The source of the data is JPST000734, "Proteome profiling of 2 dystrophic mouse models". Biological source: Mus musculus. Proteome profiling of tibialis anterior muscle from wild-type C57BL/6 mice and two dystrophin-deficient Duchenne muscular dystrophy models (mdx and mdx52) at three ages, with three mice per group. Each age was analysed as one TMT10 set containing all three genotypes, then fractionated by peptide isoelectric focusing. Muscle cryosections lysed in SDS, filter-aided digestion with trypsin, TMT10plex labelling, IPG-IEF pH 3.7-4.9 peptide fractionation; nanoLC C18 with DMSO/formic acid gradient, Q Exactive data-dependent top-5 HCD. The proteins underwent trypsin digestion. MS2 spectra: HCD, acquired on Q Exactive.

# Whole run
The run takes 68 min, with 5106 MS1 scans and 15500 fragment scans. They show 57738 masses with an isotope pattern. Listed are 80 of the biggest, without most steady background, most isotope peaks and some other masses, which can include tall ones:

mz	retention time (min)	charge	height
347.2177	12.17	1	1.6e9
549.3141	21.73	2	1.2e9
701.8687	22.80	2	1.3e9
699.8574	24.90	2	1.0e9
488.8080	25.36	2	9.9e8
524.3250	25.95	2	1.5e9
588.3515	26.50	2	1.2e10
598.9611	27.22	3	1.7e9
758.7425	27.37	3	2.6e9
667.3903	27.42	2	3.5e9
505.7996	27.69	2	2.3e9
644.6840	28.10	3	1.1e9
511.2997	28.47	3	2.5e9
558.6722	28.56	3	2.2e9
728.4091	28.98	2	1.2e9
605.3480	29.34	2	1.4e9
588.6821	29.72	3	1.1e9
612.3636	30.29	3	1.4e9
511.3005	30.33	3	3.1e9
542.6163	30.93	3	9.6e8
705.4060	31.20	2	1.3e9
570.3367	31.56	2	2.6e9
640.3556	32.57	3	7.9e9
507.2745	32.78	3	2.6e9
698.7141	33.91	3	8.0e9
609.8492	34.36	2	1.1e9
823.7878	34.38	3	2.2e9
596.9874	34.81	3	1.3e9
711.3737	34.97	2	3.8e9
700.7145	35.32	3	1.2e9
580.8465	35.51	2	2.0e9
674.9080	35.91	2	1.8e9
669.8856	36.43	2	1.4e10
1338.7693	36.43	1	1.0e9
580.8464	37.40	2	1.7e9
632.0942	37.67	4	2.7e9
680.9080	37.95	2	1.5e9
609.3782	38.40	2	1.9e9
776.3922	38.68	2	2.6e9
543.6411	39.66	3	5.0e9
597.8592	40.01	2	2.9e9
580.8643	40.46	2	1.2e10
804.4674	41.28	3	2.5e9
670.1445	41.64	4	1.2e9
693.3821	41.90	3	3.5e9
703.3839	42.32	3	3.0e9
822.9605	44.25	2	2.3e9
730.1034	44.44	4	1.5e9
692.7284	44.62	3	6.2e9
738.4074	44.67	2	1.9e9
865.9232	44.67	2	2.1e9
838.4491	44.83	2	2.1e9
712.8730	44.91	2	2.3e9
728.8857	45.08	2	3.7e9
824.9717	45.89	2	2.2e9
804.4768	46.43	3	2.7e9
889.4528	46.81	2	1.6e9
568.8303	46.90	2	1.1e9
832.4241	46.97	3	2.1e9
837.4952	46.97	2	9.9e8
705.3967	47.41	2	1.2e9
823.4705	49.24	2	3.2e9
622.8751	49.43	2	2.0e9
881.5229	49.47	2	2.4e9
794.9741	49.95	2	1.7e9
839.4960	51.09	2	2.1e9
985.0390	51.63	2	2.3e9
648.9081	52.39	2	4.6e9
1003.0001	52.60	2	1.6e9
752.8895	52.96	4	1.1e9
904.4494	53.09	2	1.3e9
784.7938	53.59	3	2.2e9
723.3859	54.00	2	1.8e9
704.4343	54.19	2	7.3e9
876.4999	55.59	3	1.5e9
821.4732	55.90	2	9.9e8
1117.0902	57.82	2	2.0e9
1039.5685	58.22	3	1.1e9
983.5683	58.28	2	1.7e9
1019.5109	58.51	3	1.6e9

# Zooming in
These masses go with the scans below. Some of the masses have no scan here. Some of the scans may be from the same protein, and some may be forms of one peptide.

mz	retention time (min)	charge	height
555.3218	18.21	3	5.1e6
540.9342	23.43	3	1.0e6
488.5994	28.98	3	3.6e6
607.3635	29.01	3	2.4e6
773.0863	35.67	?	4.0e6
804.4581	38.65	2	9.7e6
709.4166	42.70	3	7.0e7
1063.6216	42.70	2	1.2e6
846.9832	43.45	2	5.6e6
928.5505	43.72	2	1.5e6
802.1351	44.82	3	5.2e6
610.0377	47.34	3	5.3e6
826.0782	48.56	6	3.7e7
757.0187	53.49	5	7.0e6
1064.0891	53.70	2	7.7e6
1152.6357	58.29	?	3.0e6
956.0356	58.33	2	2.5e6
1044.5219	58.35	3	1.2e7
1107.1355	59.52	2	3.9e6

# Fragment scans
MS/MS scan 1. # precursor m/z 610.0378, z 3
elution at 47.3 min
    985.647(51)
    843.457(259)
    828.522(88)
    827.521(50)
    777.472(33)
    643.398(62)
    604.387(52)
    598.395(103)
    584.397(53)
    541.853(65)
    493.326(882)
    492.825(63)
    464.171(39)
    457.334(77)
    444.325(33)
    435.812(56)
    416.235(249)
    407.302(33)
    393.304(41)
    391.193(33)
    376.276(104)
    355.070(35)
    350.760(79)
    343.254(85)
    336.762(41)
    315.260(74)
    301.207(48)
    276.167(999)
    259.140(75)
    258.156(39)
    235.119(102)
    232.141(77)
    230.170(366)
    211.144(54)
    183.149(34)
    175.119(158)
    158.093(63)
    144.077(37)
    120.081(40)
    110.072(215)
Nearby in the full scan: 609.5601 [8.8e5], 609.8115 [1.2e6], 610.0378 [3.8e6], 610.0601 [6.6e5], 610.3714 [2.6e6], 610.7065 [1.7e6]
Interpretation: [TMT6plex]-IK[TMT6plex]LGDPLLEDTR, 99%
From: 4-trimethylaminobutyraldehyde dehydrogenase (Aldh9a1, Q9JLJ2)
Assignments: 175.12 (y1) | 276.17 (y2) | 391.19 (y3) | 843.46 (y7) | 343.25 (b1) | 350.76 (b2++) | 407.30 (b3++) | 435.81 (b4++) | 985.65 (b5) | 493.33 (b5++) | 541.85 (b6++) | 598.40 (b7++) | 158.09 (y1-NH3) | 258.16 (y2-H2O) | 259.14 (y2-NH3) | 315.26 (a1) | 183.15 (int PL-CO) | 211.14 (int PL) | 643.40 (int K[TMT6plex]LGD) | 230.17 (intact tag)

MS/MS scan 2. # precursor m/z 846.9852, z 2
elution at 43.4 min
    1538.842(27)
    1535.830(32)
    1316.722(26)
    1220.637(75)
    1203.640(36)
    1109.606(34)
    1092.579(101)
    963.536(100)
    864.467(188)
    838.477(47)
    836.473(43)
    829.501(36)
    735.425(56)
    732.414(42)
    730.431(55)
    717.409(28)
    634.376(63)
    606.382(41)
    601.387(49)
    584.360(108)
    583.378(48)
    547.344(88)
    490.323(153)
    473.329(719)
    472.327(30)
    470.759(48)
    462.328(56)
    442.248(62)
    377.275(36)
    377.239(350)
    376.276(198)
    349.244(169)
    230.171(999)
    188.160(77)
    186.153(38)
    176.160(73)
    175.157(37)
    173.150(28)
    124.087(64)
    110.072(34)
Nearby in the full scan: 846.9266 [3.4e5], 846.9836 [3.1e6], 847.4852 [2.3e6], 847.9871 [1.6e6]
Interpretation: [TMT6plex]-FLGSTEVEQPK[TMT6plex], 99%
From: PTB domain-containing engulfment adapter protein 1 (Gulp1, Q8K2A1)
Assignments: 376.28 (y1) | 473.33 (y2) | 601.39 (y3) | 730.43 (y4) | 829.50 (y5) | 1203.64 (y9) | 1316.72 (y10) | 377.24 (b1) | 490.32 (b2) | 547.34 (b3) | 634.38 (b4) | 735.43 (b5) | 864.47 (b6) | 963.54 (b7) | 1092.58 (b8) | 1220.64 (b9) | 583.38 (y3-H2O) | 584.36 (y3-NH3) | 717.41 (b5-H2O) | 349.24 (a1) | 462.33 (a2) | 606.38 (a4) | 836.47 (a6) | 838.48 (prec-NH3++) | 230.17 (intact tag)

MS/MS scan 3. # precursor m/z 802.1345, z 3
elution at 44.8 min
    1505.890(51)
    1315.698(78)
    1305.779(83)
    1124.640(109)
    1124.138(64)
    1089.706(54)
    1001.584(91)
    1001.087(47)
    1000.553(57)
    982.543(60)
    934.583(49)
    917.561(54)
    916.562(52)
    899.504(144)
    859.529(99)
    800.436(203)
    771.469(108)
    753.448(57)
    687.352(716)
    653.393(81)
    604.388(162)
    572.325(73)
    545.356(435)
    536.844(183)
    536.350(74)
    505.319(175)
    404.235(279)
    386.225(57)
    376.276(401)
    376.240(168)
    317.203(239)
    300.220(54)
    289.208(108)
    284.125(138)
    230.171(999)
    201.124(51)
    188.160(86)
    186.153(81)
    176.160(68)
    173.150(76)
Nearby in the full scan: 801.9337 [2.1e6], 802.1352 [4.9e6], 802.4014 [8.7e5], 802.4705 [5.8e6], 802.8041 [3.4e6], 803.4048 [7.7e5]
Interpretation: [TMT6plex]-SSPADLVTVTDQK[TMT6plex]VEK[TMT6plex], 99%
From: Inositol monophosphatase 1 (Impa1, O55023)
Assignments: 376.28 (y1) | 505.32 (y2) | 604.39 (y3) | 1089.71 (y5) | 545.36 (y5++) | 1305.78 (y7) | 653.39 (y7++) | 1505.89 (y9) | 753.45 (y9++) | 859.53 (y11++) | 1001.09 (y14++) | 317.20 (b1) | 404.24 (b2) | 572.33 (b4) | 687.35 (b5) | 800.44 (b6) | 899.50 (b7) | 1000.55 (b8) | 1315.70 (b11) | 536.35 (y5-H2O++) | 536.84 (y5-NH3++) | 386.23 (b2-H2O) | 982.54 (b8-H2O) | 289.21 (a1) | 376.24 (a2) | 201.12 (int VT) | 284.13 (int PAD) | 230.17 (intact tag) | 1001.58 (y14++ isotope)

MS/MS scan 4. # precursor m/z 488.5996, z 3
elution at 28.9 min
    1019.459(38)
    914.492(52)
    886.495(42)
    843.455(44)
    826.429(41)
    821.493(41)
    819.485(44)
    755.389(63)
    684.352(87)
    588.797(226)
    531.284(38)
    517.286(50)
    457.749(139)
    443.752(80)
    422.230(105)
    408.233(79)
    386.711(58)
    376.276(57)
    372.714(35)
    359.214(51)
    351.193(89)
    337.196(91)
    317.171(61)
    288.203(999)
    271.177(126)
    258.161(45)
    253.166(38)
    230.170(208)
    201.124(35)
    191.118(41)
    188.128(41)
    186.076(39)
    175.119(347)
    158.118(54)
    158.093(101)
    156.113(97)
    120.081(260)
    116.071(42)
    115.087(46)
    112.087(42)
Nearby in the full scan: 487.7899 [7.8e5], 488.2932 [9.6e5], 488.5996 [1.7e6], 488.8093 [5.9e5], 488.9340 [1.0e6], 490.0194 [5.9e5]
Interpretation: [TMT6plex]-ERGEAAAFDLR, 99%
From: Dehydrogenase/reductase SDR family member 13 (Dhrs13, Q5SS80)
Assignments: 175.12 (y1) | 288.20 (y2) | 359.21 (b1) | 258.16 (b2++) | 351.19 (b4++) | 386.71 (b5++) | 843.46 (b6) | 422.23 (b6++) | 914.49 (b7) | 457.75 (b7++) | 531.28 (b8++) | 588.80 (b9++) | 158.09 (y1-NH3) | 271.18 (y2-NH3) | 684.35 (b4-NH3) | 755.39 (b5-NH3) | 826.43 (b6-NH3) | 886.50 (a7) | 112.09 (imm R-NH3) | 120.08 (imm F) | 230.17 (intact tag)

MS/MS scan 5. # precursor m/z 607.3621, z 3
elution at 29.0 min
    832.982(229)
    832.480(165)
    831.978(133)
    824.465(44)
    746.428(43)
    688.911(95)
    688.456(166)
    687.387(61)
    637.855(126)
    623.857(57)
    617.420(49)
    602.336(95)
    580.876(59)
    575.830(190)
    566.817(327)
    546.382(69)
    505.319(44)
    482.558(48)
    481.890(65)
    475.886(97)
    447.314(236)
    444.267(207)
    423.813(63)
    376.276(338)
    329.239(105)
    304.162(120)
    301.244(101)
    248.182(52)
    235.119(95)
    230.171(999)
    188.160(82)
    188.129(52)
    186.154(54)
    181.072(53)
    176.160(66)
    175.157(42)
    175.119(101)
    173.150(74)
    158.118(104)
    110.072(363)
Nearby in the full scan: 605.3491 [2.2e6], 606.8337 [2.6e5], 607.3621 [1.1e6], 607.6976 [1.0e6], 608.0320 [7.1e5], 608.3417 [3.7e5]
Interpretation: [TMT6plex]-VDSEK[TMT6plex]DAAVAK[TMT6plex], 99%
From: Calsequestrin-1 (Casq1, O09165)
Assignments: 376.28 (y1) | 447.31 (y2) | 546.38 (y3) | 617.42 (y4) | 688.46 (y5) | 580.88 (y7++) | 688.91 (y9++) | 746.43 (y10++) | 329.24 (b1) | 444.27 (b2) | 566.82 (b6++) | 602.34 (b7++) | 637.86 (b8++) | 687.39 (b9++) | 301.24 (a1) | 230.17 (intact tag)

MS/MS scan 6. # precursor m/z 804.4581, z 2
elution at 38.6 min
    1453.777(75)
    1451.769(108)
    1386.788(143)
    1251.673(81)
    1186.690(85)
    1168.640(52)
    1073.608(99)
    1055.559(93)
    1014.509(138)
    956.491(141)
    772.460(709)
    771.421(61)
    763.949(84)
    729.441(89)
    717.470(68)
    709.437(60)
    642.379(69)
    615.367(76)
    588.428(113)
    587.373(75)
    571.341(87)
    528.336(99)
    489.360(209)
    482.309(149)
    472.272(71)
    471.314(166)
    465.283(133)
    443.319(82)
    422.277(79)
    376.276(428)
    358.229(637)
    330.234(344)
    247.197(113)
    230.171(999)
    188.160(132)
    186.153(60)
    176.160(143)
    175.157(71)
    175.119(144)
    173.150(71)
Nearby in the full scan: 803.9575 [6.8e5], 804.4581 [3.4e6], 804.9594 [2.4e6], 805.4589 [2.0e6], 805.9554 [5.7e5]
Interpretation: [TMT6plex]-QLGSM[Oxidation]EEVLK[TMT6plex], 99%
From: Fibroleukin (Fgl2, P12804)
Assignments: 376.28 (y1) | 489.36 (y2) | 588.43 (y3) | 717.47 (y4) | 358.23 (b1) | 471.31 (b2) | 528.34 (b3) | 615.37 (b4) | 1073.61 (y8-CH4SO) | 1186.69 (y9-CH4SO) | 956.49 (b7-CH4SO) | 1055.56 (b8-CH4SO) | 1168.64 (b9-CH4SO) | 330.23 (a1) | 443.32 (a2) | 587.37 (a4) | 772.46 (prec-CH4SO++) | 230.17 (intact tag)

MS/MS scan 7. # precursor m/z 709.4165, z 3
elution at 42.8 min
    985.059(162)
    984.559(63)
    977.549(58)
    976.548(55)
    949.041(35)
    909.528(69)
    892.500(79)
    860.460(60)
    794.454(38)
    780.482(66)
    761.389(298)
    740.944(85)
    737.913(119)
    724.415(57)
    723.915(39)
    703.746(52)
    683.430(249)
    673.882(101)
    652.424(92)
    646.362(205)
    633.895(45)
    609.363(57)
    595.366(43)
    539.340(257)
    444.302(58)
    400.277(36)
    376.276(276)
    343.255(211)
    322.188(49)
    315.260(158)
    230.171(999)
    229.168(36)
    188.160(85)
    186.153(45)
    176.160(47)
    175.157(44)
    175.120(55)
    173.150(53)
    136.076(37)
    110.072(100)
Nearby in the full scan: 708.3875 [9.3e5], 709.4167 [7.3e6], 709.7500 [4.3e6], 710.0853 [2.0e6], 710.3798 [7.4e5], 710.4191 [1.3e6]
Interpretation: [TMT6plex]-LTSDDVK[TMT6plex]EQIYK[TMT6plex], 99%
From: Small ribosomal subunit protein uS15 (Rps13, P62301)
Assignments: 376.28 (y1) | 539.34 (y2) | 652.42 (y3) | 780.48 (y4) | 909.53 (y5) | 633.90 (y6++) | 683.43 (y7++) | 740.94 (y8++) | 892.50 (y11++) | 343.26 (b1) | 444.30 (b2) | 646.36 (b4) | 761.39 (b5) | 860.46 (b6) | 609.36 (b7++) | 673.88 (b8++) | 737.91 (b9++) | 794.45 (b10++) | 315.26 (a1) | 703.75 (prec-NH3+++) | 136.08 (imm Y) | 230.17 (intact tag)

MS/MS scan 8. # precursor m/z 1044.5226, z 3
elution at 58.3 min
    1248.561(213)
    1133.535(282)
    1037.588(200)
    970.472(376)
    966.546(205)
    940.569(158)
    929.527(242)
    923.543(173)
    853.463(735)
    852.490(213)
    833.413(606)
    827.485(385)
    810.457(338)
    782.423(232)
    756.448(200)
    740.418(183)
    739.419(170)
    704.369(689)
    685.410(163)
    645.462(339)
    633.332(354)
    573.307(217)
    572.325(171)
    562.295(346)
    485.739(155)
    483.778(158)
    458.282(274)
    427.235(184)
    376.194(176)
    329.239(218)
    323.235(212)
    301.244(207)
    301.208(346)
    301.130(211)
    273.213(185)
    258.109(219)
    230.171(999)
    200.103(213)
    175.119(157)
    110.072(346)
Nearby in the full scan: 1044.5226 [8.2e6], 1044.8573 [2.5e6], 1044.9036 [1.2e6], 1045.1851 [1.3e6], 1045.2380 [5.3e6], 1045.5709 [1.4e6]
Interpretation: no peptide assigned

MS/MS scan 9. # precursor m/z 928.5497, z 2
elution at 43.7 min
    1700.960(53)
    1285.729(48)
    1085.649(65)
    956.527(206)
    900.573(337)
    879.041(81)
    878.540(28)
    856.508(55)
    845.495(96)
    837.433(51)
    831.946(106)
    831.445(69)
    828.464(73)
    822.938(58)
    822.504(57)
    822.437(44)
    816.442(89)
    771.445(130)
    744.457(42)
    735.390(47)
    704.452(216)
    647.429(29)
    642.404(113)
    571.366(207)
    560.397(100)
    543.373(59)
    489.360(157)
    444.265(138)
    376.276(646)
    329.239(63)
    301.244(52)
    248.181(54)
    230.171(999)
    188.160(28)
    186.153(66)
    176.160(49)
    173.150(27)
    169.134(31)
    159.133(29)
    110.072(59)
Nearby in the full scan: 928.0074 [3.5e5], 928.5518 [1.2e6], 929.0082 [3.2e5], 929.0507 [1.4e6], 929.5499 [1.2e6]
Interpretation: [TMT6plex]-LK[Succinyl]AEGQPVGSALK[TMT6plex], 90%
From: Leucine-rich PPR motif-containing protein, mitochondrial (Lrpprc, Q6PB66)
Assignments: 376.28 (y1) | 489.36 (y2) | 560.40 (y3) | 647.43 (y4) | 704.45 (y5) | 900.57 (y7) | 1085.65 (y9) | 1285.73 (y11) | 571.37 (b2) | 642.40 (b3) | 771.45 (b4) | 828.46 (b5) | 956.53 (b6) | 543.37 (a2) | 230.17 (intact tag)

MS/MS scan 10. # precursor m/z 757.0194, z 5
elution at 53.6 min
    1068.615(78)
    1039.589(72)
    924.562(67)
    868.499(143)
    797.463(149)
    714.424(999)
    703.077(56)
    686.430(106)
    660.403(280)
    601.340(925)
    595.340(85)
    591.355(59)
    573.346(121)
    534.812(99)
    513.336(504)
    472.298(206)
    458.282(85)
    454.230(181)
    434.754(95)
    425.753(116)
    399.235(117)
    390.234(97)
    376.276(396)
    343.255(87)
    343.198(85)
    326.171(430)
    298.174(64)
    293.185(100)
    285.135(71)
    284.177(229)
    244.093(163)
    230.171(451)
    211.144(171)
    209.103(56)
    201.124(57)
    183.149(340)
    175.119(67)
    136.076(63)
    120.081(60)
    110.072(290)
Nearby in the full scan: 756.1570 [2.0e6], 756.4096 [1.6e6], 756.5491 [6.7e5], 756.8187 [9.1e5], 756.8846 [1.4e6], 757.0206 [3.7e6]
Interpretation: [TMT6plex]-IEEIPLDQVDIDK[TMT6plex]ENEM[Oxidation]LITVAHFHK[TMT6plex] as its M+1 isotope, 98%
From: Ubiquitin carboxyl-terminal hydrolase 7 (Usp7, Q6A4J8)
Assignments: 376.28 (y1) | 513.34 (y2) | 660.40 (y3) | 797.46 (y4) | 399.24 (y4++) | 868.50 (y5) | 434.75 (y5++) | 1068.62 (y7) | 534.81 (y7++) | 591.36 (y8++) | 343.26 (b1) | 472.30 (b2) | 601.34 (b3) | 714.42 (b4) | 924.56 (b6) | 1039.59 (b7) | 573.35 (a3) | 686.43 (a4) | 183.15 (int IP-CO) | 201.12 (int TV) | 209.10 (int AH) | 211.14 (int IP) | 244.09 (int DQ) | 285.14 (int HF) | 326.17 (int PLD) | 454.23 (int PLDQ) | 110.07 (imm H) | 120.08 (imm F) | 230.17 (intact tag)

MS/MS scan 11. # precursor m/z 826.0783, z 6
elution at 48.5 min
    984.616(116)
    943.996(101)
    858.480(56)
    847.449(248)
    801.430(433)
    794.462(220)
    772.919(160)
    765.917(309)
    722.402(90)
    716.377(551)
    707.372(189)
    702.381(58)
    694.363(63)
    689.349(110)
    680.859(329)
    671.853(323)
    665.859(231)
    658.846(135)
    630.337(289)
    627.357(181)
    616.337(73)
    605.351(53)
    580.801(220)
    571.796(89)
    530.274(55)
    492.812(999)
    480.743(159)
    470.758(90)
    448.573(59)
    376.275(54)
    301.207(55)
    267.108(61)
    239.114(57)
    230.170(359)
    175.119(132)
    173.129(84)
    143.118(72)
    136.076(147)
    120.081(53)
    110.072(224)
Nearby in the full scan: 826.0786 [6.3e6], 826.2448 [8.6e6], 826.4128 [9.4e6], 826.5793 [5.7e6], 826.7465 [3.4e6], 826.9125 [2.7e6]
Interpretation: [TMT6plex]-ALC[Carbamidomethyl]DRDVTVTAIGIGDM[Oxidation]FHETHESENLYSIAC[Carbamidomethyl]DK[TMT6plex]PQQVR as its M+1 isotope, 75% / [TMT6plex]-ALC[Carbamidomethyl]DRDVTVTAIGIGDMFHETH[Oxidation]ESENLYSIAC[Carbamidomethyl]DK[TMT6plex]PQQVR as its M+1 isotope, 5% / [TMT6plex]-ALC[Carbamidomethyl]DRDVTVTAIGIGDMFH[Oxidation]ETHESENLYSIAC[Carbamidomethyl]DK[TMT6plex]PQQVR as its M+1 isotope, 5% / something unlisted, 15%
The site of the modification is ambiguous.
From: Collagen alpha-2(VI) chain (Col6a2, Q02788)
Assignments under the best match: 175.12 (y1) | 627.36 (y5) | 984.62 (y6) | 492.81 (y6++) | 665.86 (y9++) | 722.40 (y10++) | 765.92 (y11++) | 847.45 (y12++) | 301.21 (b1) | 689.35 (b4) | 480.74 (b6++) | 530.27 (b7++) | 580.80 (b8++) | 630.34 (b9++) | 680.86 (b10++) | 716.38 (b11++) | 772.92 (b12++) | 801.43 (b13++) | 944.00 (b16++) | 571.80 (b8-H2O++) | 671.85 (b10-H2O++) | 707.37 (b11-H2O++) | 239.11 (int TH) | 267.11 (int HE) | 110.07 (imm H) | 120.08 (imm F) | 136.08 (imm Y) | 230.17 (intact tag)

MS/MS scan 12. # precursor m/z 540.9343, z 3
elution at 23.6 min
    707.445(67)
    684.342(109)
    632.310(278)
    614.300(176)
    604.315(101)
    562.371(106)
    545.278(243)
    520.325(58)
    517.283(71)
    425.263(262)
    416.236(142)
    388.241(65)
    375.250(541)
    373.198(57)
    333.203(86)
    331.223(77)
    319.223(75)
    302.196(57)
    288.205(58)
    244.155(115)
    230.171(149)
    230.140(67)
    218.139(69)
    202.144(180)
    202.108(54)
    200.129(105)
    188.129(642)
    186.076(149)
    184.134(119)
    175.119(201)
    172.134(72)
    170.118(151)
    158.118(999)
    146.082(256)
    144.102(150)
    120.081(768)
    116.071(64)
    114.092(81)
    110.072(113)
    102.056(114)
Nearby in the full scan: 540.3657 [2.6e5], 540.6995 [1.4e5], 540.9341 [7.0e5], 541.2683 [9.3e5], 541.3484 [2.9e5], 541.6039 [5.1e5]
Interpretation: [TMT6plex]-GEESFGTGSDHIR, 98%
From: Phosphoglucomutase-1 (Pgm1, Q9D0F9) (or a close relative)
Assignments: 175.12 (y1) | 288.21 (y2) | 425.26 (y3) | 684.34 (y6) | 416.24 (b2) | 545.28 (b3) | 632.31 (b4) | 614.30 (b4-H2O) | 388.24 (a2) | 517.28 (a3) | 604.32 (a4) | 102.06 (imm E) | 110.07 (imm H) | 120.08 (imm F) | 230.17 (intact tag)

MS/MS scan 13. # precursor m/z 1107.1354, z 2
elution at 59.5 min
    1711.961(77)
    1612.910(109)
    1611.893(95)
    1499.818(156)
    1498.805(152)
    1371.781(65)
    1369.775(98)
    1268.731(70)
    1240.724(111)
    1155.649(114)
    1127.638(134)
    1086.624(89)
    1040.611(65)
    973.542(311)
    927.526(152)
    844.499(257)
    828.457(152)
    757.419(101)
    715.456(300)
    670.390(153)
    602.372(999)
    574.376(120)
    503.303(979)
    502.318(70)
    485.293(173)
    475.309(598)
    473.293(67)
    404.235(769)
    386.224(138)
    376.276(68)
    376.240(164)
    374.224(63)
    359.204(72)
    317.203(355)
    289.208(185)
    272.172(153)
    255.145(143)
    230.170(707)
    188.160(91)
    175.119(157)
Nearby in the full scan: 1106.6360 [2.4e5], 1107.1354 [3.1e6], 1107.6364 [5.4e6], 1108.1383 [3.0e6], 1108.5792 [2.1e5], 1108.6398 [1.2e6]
Interpretation: [TMT6plex]-SSVVIEELSLVASPTLSPR, 99%
From: Serine/threonine-protein kinase N2 (Pkn2, Q8BWW9)
Assignments: 175.12 (y1) | 272.17 (y2) | 359.20 (y3) | 670.39 (y6) | 757.42 (y7) | 828.46 (y8) | 927.53 (y9) | 1040.61 (y10) | 1127.64 (y11) | 1240.72 (y12) | 1369.78 (y13) | 1498.81 (y14) | 1611.89 (y15) | 317.20 (b1) | 404.24 (b2) | 503.30 (b3) | 602.37 (b4) | 715.46 (b5) | 844.50 (b6) | 973.54 (b7) | 1086.62 (b8) | 255.15 (y2-NH3) | 386.22 (b2-H2O) | 485.29 (b3-H2O) | 1155.65 (b9-H2O) | 1268.73 (b10-H2O) | 289.21 (a1) | 376.24 (a2) | 475.31 (a3) | 574.38 (a4) | 230.17 (intact tag) | 1499.82 (y14 isotope)

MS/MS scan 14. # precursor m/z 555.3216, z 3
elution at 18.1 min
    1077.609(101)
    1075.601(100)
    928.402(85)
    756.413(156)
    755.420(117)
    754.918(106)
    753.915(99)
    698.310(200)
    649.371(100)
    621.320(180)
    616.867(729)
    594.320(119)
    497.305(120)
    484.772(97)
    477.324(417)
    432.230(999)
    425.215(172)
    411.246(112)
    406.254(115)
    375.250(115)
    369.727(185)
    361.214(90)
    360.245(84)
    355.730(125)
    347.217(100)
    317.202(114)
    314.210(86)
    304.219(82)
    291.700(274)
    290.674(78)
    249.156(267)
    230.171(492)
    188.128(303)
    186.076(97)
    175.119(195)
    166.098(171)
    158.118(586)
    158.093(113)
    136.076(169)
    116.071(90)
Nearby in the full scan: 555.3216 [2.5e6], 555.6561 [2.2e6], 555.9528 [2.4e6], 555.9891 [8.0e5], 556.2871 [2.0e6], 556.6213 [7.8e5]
Interpretation: [TMT6plex]-SDPK[TMT6plex]EGDTK[TMT6plex], 90%
From: Proteasomal ubiquitin receptor ADRM1 (Adrm1, Q9JKV1)
Assignments: 477.32 (y2) | 649.37 (y4) | 616.87 (y7++) | 317.20 (b1) | 432.23 (b2) | 594.32 (b7++) | 756.41 (int PK[TMT6plex]EGD) | 230.17 (intact tag)

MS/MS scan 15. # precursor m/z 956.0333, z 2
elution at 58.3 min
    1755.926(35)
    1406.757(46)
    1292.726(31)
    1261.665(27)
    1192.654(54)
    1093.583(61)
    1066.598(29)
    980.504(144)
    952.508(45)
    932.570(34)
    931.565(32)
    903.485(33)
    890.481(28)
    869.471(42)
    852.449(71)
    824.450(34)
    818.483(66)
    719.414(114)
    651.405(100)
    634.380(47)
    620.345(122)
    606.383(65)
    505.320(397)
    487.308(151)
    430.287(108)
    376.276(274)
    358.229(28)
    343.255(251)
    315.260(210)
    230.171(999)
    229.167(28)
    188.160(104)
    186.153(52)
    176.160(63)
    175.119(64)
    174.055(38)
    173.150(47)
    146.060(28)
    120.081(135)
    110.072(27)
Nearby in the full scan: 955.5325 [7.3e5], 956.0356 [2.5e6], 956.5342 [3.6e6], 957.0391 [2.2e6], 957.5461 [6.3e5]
Interpretation: [TMT6plex]-LSGFW[Dioxidation]QLVVDEK[TMT6plex], 90%
From: Stalled ribosome sensor GCN1 (Gcn1, E9PVA8)
Assignments: 376.28 (y1) | 505.32 (y2) | 620.35 (y3) | 719.41 (y4) | 818.48 (y5) | 931.57 (y6) | 343.26 (b1) | 430.29 (b2) | 487.31 (b3) | 634.38 (b4) | 852.45 (b5) | 980.50 (b6) | 1093.58 (b7) | 1192.65 (b8) | 1406.76 (b10) | 315.26 (a1) | 606.38 (a4) | 824.45 (a5) | 952.51 (a6) | 120.08 (imm F) | 230.17 (intact tag) | 932.57 (y6 isotope)

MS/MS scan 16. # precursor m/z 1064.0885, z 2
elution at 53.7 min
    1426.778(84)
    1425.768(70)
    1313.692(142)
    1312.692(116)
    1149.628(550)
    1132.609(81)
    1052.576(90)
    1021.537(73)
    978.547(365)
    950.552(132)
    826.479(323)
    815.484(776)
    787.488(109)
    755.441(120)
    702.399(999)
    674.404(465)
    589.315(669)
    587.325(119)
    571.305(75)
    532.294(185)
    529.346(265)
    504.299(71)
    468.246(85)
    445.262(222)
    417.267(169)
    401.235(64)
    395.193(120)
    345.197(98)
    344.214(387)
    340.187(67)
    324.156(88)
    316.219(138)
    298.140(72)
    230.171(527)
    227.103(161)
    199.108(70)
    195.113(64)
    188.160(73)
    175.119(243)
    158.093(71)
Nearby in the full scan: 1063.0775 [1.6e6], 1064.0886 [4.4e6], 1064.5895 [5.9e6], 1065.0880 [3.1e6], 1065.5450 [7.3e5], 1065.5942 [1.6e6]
Interpretation: [TMT6plex]-NTSGLLYPPEAPELQIR, 99%
From: Trafficking protein particle complex 8 (Trappc8, A0A286YCX6)
Assignments: 175.12 (y1) | 529.35 (y4) | 755.44 (y6) | 826.48 (y7) | 1052.58 (y9) | 1149.63 (y10) | 1312.69 (y11) | 1425.77 (y12) | 344.21 (b1) | 445.26 (b2) | 532.29 (b3) | 589.32 (b4) | 702.40 (b5) | 815.48 (b6) | 978.55 (b7) | 158.09 (y1-NH3) | 1132.61 (y10-NH3) | 571.31 (b4-H2O) | 316.22 (a1) | 417.27 (a2) | 504.30 (a3) | 674.40 (a5) | 787.49 (a6) | 950.55 (a7) | 195.11 (int PP) | 199.11 (int PE-CO) | 227.10 (int PE) | 298.14 (int PEA) | 324.16 (int PPE) | 340.19 (int PEL) | 395.19 (int PPEA) | 468.25 (int PELQ) | 230.17 (intact tag) | 1313.69 (y11 isotope) | 1426.78 (y12 isotope)

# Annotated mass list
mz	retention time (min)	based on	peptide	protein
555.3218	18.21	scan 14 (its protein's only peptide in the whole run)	[TMT6plex]-SDPK[TMT6plex]EGDTK[TMT6plex]	Adrm1 (rests on one peptide)
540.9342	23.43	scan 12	[TMT6plex]-GEESFGTGSDHIR	Pgm1 (or a close relative)
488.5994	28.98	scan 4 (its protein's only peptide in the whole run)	[TMT6plex]-ERGEAAAFDLR	Dhrs13 (rests on one peptide)
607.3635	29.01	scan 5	[TMT6plex]-VDSEK[TMT6plex]DAAVAK[TMT6plex]	Casq1
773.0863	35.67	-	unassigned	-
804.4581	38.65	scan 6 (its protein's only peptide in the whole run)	[TMT6plex]-QLGSM[Oxidation]EEVLK[TMT6plex]	Fgl2 (rests on one peptide)
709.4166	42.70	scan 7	[TMT6plex]-LTSDDVK[TMT6plex]EQIYK[TMT6plex]	Rps13
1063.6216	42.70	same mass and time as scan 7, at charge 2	[TMT6plex]-LTSDDVK[TMT6plex]EQIYK[TMT6plex]	Rps13
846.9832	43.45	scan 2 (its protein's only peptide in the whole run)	[TMT6plex]-FLGSTEVEQPK[TMT6plex]	Gulp1 (rests on one peptide)
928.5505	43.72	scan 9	[TMT6plex]-LK[Succinyl]AEGQPVGSALK[TMT6plex]	Lrpprc
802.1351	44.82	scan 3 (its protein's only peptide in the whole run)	[TMT6plex]-SSPADLVTVTDQK[TMT6plex]VEK[TMT6plex]	Impa1 (rests on one peptide)
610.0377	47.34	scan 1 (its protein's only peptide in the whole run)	[TMT6plex]-IK[TMT6plex]LGDPLLEDTR	Aldh9a1 (rests on one peptide)
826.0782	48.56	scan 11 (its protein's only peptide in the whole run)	[TMT6plex]-ALC[Carbamidomethyl]DRDVTVTAIGIGDM[Oxidation]FHETHESENLYSIAC[Carbamidomethyl]DK[TMT6plex]PQQVR as its M+1 isotope (site uncertain)	Col6a2 (rests on one peptide)
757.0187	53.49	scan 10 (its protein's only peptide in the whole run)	[TMT6plex]-IEEIPLDQVDIDK[TMT6plex]ENEM[Oxidation]LITVAHFHK[TMT6plex] as its M+1 isotope	Usp7 (rests on one peptide)
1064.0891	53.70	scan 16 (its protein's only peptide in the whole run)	[TMT6plex]-NTSGLLYPPEAPELQIR	Trappc8 (rests on one peptide)
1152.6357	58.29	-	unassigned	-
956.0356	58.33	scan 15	[TMT6plex]-LSGFW[Dioxidation]QLVVDEK[TMT6plex]	Gcn1
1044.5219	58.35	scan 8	unassigned	-
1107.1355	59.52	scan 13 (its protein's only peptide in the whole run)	[TMT6plex]-SSVVIEELSLVASPTLSPR	Pkn2 (rests on one peptide)